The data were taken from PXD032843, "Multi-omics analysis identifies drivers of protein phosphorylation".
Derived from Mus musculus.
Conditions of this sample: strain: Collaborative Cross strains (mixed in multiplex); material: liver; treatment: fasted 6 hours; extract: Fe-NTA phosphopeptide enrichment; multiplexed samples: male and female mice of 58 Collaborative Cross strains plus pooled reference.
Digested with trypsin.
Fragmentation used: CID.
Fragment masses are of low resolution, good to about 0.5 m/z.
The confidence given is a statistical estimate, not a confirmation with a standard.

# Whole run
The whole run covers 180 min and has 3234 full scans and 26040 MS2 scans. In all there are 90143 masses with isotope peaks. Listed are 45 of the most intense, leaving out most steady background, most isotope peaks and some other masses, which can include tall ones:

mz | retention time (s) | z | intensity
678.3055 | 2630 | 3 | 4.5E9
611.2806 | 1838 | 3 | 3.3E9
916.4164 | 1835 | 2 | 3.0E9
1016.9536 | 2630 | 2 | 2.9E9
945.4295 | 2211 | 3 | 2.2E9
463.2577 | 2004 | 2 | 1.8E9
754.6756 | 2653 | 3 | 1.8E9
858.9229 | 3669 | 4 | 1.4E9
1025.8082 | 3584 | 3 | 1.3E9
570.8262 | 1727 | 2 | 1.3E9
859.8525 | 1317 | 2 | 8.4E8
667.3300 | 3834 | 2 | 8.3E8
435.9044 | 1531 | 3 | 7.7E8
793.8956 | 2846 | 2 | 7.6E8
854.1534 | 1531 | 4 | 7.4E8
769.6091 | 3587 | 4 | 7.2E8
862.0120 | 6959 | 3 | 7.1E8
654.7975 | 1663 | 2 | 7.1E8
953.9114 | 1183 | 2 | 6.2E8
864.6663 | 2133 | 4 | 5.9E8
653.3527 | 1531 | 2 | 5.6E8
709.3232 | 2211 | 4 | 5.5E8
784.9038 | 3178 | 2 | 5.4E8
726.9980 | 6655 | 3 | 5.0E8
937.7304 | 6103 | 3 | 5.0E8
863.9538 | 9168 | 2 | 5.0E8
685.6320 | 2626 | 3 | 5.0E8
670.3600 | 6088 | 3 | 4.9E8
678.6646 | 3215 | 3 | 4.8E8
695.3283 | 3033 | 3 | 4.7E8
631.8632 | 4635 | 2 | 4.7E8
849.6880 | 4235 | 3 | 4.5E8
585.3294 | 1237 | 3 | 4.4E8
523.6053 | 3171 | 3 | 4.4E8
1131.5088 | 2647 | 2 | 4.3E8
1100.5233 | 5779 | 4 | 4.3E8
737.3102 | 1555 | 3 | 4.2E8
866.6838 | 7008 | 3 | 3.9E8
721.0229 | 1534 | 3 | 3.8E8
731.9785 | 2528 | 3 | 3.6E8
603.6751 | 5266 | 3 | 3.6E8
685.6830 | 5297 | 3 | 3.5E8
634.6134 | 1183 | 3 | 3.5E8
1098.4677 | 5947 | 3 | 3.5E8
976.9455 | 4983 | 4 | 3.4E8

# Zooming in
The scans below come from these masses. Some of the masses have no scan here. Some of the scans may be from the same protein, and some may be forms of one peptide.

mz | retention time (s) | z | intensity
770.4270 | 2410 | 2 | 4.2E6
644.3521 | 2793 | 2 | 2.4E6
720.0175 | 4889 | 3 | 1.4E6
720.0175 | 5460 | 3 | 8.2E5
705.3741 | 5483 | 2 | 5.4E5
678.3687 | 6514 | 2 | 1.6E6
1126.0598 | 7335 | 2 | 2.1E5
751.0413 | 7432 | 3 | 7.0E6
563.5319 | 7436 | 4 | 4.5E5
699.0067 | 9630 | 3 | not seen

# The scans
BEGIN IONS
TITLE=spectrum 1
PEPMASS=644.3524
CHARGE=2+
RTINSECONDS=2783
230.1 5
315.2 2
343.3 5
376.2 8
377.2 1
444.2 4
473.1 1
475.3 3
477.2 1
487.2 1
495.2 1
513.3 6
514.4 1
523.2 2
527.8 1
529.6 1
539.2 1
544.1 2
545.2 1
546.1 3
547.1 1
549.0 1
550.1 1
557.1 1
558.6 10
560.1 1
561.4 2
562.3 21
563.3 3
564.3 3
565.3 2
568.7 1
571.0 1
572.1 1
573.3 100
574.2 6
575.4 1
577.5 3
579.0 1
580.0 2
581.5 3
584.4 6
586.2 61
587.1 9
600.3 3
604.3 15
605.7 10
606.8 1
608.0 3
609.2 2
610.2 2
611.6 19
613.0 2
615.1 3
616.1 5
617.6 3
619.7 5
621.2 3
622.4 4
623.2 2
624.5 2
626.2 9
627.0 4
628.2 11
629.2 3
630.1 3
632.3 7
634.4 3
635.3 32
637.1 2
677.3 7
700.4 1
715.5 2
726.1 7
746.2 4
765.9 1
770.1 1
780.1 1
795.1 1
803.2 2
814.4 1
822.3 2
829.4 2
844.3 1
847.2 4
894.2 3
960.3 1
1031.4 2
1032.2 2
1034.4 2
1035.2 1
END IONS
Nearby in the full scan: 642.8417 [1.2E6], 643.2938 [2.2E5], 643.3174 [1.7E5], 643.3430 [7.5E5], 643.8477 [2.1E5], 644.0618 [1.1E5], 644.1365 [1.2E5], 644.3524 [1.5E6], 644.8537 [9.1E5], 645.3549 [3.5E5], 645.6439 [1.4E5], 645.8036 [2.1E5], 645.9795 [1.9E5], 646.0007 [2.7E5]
Assignment: (tmt)-LTS(ph)DSVK(tmt)
Match confidence: 0.98
From: Pyruvate carboxylase, mitochondrial (Pc, Q05920)
Identified fragments: 315.2 [a1] | 343.3 [b1] | 376.2 [y1] | 377.2 [y1 13C] | 444.2 [b2] | 475.3 [y2] | 513.3 [b3-H3PO4] | 514.4 [b3-H3PO4 13C] | 562.3 [y3] | 563.3 [y3 13C] | 628.2 [b4-H3PO4] | 629.2 [b4-H3PO4 13C] | 635.3 [parent-H2O 2+] | 677.3 [y4] | 746.2 [y5-H3PO4] | 814.4 [b6-H3PO4]

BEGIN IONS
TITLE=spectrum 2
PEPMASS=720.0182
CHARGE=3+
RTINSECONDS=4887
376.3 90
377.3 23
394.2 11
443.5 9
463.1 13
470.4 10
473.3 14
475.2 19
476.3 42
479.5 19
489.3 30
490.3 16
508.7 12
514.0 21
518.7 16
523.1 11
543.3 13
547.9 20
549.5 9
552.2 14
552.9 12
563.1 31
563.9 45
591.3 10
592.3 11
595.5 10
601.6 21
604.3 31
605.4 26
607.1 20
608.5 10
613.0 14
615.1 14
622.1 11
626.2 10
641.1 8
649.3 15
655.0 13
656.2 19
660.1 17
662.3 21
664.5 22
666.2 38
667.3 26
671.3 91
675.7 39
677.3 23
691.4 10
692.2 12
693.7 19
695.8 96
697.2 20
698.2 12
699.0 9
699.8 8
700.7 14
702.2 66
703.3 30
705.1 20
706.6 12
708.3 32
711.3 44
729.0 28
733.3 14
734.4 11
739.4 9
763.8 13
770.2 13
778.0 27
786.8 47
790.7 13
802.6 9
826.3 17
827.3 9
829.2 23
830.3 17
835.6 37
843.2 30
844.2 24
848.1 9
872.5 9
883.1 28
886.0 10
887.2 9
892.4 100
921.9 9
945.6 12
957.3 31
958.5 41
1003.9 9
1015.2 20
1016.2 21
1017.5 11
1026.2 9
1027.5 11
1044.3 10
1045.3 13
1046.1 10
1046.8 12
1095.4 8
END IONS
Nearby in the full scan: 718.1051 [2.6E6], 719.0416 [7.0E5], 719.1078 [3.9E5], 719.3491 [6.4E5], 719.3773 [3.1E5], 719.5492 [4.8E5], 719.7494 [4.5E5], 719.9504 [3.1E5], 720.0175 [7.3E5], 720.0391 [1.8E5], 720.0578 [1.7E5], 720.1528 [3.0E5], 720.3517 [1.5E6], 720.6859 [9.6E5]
Assignment: (tmt)-YSSVYGASVS(ph)DEDLK(tmt)
Match confidence: 0.95
From: MICOS complex subunit Mic19 (Chchd3, Q9CRB9)
Identified fragments: 376.3 [y1] | 377.3 [y1 13C] | 489.3 [y2] | 604.3 [y3] | 666.2 [b4] | 733.3 [y4] | 778.0 [b12 2+] | 835.6 [b13 2+] | 892.4 [b14 2+] | 957.3 [b7]

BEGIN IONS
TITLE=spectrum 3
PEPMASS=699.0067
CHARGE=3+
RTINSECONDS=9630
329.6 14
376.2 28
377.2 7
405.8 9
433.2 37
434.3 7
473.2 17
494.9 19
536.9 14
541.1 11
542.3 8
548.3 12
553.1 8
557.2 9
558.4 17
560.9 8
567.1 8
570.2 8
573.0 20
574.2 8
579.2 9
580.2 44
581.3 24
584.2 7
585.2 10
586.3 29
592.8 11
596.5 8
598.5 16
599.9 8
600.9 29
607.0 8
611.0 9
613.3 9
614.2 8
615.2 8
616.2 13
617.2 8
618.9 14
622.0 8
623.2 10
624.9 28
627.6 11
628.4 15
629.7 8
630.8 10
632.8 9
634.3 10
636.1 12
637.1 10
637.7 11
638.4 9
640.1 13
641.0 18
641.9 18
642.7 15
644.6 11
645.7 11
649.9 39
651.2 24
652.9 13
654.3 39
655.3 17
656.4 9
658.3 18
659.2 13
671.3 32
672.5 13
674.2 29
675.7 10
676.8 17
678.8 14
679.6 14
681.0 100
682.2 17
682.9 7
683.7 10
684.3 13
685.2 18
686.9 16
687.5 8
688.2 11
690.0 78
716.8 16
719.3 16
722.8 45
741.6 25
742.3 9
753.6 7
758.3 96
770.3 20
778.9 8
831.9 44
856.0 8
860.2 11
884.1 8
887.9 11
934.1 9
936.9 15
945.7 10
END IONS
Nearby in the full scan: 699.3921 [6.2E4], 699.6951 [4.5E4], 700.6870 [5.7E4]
Assignment: (tmt)-FES(ph)EDDIDALAFGK(tmt)
Match confidence: 0.90
From: Stabilin-2 (Stab2, Q8R4U0)
Identified fragments: 376.2 [y1] | 433.2 [y2] | 434.3 [y2 13C] | 580.2 [y3] | 630.8 [b8 2+] | 651.2 [y4] | 722.8 [b10 2+] | 758.3 [b11 2+] | 831.9 [b12 2+]

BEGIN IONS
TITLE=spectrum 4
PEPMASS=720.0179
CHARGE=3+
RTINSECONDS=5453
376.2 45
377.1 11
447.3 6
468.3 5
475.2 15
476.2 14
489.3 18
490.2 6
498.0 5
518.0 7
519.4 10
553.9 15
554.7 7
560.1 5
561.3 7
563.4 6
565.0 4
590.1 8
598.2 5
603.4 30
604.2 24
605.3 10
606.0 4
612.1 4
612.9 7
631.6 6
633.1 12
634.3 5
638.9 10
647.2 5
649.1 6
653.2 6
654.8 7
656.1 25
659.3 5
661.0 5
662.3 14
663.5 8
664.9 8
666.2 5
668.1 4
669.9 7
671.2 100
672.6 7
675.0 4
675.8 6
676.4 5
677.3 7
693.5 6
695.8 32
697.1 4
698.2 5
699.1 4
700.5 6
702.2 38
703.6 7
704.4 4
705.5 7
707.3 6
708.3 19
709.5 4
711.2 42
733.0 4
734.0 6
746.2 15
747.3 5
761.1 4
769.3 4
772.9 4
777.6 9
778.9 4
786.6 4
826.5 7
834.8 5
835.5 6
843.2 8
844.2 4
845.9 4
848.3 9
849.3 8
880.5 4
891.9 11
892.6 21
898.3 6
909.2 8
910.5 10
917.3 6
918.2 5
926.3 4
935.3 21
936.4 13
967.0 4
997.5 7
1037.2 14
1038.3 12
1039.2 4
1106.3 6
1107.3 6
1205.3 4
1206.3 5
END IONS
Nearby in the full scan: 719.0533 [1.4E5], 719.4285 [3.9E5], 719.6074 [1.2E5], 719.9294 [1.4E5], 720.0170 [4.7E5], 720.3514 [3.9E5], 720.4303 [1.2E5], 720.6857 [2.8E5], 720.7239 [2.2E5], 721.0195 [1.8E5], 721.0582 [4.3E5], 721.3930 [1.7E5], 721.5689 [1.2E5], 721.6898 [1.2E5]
Same precursor as scan 2, but 9 min later. A modification may sit on another residue here, which would move the fragments between the two sites. Shared peaks include scan 2's b12 2+, b14 2+, y1 and y2.
Assignment: (tmt)-Y(ph)SSVYGASVSDEDLK(tmt)
Match confidence: 0.75
Runners-up: (tmt)-YS(ph)SVYGASVSDEDLK(tmt) (prob. 0.10); (tmt)-YSSVY(ph)GASVSDEDLK(tmt) (prob. 0.05); (tmt)-YSS(ph)VYGASVSDEDLK(tmt) (prob. 0.05)
The doubt is over which residue is modified.
From: MICOS complex subunit Mic19 (Chchd3, Q9CRB9)
Identified fragments, taking the likeliest candidate: 376.2 [y1] | 377.1 [y1 13C] | 489.3 [y2] | 490.2 [y2 13C] | 519.4 [b7 2+] | 553.9 [b8-H2O 2+] | 560.1 [b2] | 603.4 [b9-H2O 2+] | 647.2 [b3] | 656.1 [b10 2+] | 746.2 [b4] | 777.6 [b12 2+] | 843.2 [y14 2+] | 848.3 [y5] | 891.9 [b14 2+] | 909.2 [b5] | 917.3 [y6-H2O] | 935.3 [y6] | 936.4 [y6 13C] | 1037.2 [b7]

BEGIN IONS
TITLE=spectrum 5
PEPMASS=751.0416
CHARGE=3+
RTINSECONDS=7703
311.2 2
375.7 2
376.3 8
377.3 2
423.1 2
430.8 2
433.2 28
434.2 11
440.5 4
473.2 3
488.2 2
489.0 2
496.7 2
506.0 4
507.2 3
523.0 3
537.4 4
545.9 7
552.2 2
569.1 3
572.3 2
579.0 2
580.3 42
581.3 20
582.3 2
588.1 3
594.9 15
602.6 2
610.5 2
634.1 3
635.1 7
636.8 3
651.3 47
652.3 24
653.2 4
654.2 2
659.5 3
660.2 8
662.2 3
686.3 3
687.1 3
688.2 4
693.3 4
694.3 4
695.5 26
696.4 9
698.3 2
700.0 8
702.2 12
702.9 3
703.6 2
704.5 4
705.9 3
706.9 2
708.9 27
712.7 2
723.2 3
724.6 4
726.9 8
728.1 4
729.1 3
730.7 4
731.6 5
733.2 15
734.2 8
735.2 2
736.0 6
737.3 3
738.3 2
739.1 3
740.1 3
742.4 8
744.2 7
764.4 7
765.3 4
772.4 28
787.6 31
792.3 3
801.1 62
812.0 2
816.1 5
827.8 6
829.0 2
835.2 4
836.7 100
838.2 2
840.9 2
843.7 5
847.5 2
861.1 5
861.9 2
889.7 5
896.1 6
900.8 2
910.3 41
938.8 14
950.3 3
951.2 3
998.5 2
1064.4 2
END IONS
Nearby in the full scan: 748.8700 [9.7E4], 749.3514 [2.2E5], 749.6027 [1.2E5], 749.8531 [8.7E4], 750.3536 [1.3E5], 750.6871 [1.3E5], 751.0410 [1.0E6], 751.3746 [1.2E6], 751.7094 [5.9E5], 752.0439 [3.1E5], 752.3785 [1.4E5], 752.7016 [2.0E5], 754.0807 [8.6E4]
Compared with scan 3, this peptide measures about 156.10 Da heavier. Recurring here: scan 3's y1, y2, y3 and y4. Shifted by that mass, divided by the ion's charge: that scan's b8 2+ to 708.9 (b9 2+ here), b10 2+ to 801.1 (b11 2+ here), b11 2+ to 836.7 (b12 2+ here), b12 2+ to 910.3 (b13 2+ here).
Assignment: (tmt)-RFES(ph)EDDIDALAFGK(tmt)
Match confidence: 0.99
From: Stabilin-2 (Stab2, Q8R4U0)
Identified fragments: 376.3 [y1] | 377.3 [y1 13C] | 433.2 [y2] | 434.2 [y2 13C] | 545.9 [b7-H3PO4 2+] | 580.3 [y3] | 581.3 [y3 13C] | 594.9 [b7 2+] | 651.3 [y4] | 652.3 [y4 13C] | 662.2 [b3] | 695.5 [b10-H3PO4 2+] | 708.9 [b9 2+] | 764.4 [y5] | 765.3 [y5 13C] | 787.6 [b12-H3PO4 2+] | 801.1 [b11 2+] | 836.7 [b12 2+] | 861.1 [b13-H3PO4 2+] | 910.3 [b13 2+] | 938.8 [b14 2+]

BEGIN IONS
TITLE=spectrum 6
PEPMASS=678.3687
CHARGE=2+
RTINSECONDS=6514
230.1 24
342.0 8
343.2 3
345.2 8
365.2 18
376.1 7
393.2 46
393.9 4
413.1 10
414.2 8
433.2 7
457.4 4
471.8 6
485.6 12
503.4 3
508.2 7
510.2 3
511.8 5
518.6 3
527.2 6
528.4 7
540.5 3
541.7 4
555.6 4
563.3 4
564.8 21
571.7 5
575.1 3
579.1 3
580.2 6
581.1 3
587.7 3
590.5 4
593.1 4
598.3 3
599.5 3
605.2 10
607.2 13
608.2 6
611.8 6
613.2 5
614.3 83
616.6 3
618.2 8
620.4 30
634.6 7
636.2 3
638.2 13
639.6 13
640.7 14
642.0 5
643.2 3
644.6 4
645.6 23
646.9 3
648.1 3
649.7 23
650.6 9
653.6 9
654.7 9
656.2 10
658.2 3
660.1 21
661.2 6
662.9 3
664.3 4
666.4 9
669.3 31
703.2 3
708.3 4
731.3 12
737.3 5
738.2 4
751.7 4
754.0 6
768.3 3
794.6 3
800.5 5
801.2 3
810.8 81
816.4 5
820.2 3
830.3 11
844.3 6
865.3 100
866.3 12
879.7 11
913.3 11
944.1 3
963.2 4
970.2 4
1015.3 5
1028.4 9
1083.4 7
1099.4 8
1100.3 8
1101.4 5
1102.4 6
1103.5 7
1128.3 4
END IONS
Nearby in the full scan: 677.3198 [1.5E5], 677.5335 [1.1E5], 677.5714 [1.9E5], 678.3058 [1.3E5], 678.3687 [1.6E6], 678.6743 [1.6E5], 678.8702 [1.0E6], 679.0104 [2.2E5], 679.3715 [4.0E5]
Assignment: (tmt)-YPQLLS(ph)GIR
Match confidence: 0.99
From: Adenosylhomocysteinase (Ahcy, P50247)
Identified fragments: 345.2 [y3] | 365.2 [a1] | 393.2 [b1] | 527.2 [y5-H3PO4] | 607.2 [y5-H2O] | 618.2 [b3] | 669.3 [parent-H2O 2+] | 731.3 [b4] | 768.3 [y7-H3PO4] | 865.3 [y8-H3PO4] | 913.3 [b6-H3PO4] | 1083.4 [b8-H3PO4]

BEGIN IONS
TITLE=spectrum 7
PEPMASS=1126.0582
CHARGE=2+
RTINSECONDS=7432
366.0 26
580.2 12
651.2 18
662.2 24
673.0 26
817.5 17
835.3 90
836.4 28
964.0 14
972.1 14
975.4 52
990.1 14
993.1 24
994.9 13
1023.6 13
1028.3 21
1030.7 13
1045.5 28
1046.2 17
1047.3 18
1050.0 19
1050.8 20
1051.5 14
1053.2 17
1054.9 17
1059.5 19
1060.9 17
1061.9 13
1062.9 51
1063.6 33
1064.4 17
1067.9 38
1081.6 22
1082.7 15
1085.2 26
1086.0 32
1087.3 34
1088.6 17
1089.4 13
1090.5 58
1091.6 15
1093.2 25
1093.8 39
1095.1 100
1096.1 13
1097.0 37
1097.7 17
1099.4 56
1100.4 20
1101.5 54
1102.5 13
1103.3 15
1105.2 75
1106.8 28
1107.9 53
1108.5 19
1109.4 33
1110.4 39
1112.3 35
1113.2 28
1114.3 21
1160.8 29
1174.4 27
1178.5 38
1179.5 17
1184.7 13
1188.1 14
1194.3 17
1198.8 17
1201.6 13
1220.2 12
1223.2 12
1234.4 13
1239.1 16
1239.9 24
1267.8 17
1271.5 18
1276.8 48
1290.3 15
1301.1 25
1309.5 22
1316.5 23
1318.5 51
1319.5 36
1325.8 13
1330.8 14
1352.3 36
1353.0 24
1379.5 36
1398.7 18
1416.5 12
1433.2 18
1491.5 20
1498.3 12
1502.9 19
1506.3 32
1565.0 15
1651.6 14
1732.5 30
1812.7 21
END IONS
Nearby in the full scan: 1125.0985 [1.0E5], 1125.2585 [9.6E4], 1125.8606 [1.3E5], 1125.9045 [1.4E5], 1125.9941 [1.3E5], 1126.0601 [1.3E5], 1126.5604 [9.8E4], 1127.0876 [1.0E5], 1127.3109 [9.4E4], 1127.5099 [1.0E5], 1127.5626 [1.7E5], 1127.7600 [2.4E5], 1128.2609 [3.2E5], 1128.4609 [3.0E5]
Same neutral mass as scan 5, at another charge, but 5 min earlier. Recurring here: that scan's b3, y3 and y4.
Assignment: (tmt)-RFES(ph)EDDIDALAFGK(tmt)
Match confidence: 0.99
From: Stabilin-2 (Stab2, Q8R4U0)
Identified fragments: 580.2 [y3] | 651.2 [y4] | 662.2 [b3] | 817.5 [y6-H2O] | 835.3 [y6] | 836.4 [y6 13C] | 975.4 [b6-H3PO4] | 1045.5 [y8-H2O or a6] | 1063.6 [y8] | 1064.4 [y8 13C] | 1090.5 [b7-H3PO4] | 1091.6 [b7-H3PO4 13C] | 1178.5 [y9] | 1179.5 [y9 13C] | 1188.1 [b7] | 1318.5 [b9-H3PO4] | 1319.5 [b9-H3PO4 13C] | 1416.5 [b9] | 1491.5 [y12-H3PO4]

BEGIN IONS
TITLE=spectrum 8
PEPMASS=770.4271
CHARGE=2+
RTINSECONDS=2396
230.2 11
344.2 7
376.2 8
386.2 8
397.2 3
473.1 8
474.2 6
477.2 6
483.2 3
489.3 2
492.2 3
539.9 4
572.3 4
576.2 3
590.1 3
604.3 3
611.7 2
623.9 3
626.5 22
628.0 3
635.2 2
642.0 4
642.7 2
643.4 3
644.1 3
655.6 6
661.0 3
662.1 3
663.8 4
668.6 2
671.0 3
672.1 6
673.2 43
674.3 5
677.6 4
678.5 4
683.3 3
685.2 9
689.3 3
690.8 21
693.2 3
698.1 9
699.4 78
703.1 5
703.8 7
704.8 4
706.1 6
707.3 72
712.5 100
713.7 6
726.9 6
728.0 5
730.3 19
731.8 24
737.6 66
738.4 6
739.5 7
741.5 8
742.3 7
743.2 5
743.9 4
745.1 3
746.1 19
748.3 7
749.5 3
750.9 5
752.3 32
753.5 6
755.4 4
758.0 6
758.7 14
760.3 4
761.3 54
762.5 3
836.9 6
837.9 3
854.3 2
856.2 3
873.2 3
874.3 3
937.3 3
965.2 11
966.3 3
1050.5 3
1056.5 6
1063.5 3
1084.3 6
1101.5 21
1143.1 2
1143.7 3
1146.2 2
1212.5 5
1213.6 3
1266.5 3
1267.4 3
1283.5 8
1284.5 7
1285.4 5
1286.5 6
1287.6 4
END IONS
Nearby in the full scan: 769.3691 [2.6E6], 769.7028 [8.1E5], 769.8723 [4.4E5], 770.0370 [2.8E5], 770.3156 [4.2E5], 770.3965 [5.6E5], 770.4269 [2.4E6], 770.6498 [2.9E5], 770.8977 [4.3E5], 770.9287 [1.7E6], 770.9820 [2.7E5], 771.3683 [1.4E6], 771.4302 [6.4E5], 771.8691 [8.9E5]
Assignment: not identified

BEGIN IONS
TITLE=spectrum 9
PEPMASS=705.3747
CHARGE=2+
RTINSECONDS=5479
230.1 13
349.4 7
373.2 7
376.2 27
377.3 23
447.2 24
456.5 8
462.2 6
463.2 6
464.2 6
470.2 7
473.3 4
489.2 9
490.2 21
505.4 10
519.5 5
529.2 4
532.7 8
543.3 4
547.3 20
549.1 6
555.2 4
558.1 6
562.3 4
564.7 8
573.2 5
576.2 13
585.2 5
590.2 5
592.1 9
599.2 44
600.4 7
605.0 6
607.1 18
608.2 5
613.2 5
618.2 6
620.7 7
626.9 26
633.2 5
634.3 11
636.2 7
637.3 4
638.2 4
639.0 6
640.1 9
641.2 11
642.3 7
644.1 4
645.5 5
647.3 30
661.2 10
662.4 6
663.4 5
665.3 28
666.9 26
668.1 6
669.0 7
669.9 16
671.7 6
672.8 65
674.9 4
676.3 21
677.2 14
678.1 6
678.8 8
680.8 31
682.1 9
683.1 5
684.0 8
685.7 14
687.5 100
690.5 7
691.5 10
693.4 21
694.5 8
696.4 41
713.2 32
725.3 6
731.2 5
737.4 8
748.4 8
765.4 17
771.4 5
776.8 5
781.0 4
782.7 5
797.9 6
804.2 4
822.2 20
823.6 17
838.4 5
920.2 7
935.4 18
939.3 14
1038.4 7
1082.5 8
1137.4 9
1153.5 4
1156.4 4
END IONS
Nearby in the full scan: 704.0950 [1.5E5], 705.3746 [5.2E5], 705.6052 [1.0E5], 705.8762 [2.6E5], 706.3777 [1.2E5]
Assignment: (tmt)-FIGPS(ph)PEVVR
Match confidence: 0.99
From: Pyruvate carboxylase, mitochondrial (Pc, Q05920)
Identified fragments: 373.2 [y3] | 462.2 [a2] | 490.2 [b2] | 529.2 [b3-H2O] | 547.3 [b3] | 599.2 [y5] | 600.4 [y5 13C] | 696.4 [parent-H2O 2+] | 713.2 [b5-H3PO4] | 765.4 [y7-H3PO4] | 822.2 [y8-H3PO4] | 920.2 [y8] | 935.4 [y9-H3PO4] | 939.3 [b7-H3PO4] | 1038.4 [b8-H3PO4] | 1137.4 [b9-H3PO4]

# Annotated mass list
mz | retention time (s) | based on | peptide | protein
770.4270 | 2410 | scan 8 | unknown | -
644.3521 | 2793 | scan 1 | (tmt)-LTS(ph)DSVK(tmt) | Pc
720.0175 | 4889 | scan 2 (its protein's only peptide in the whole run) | (tmt)-YSSVYGASVS(ph)DEDLK(tmt) | Chchd3 (rests on one peptide)
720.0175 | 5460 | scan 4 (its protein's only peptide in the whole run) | (tmt)-Y(ph)SSVYGASVSDEDLK(tmt) (site uncertain) | Chchd3 (rests on one peptide)
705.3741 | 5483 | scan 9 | (tmt)-FIGPS(ph)PEVVR | Pc
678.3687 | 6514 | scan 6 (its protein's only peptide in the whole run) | (tmt)-YPQLLS(ph)GIR | Ahcy (rests on one peptide)
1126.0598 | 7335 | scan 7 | (tmt)-RFES(ph)EDDIDALAFGK(tmt) | Stab2
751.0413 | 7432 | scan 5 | (tmt)-RFES(ph)EDDIDALAFGK(tmt) | Stab2
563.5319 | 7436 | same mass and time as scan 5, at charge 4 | (tmt)-RFES(ph)EDDIDALAFGK(tmt) | Stab2
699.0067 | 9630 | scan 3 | (tmt)-FES(ph)EDDIDALAFGK(tmt) | Stab2

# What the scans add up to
- Scans 1 and 9: 2 peptides of Pyruvate carboxylase, mitochondrial (Pc, Q05920). These scans cover residues 138-147 and 291-297 of its 1178 residues.
- Scans 3, 5 and 7: 2 peptides of Stabilin-2 (Stab2, Q8R4U0). These scans cover residues 2500-2514 of its 2559 residues.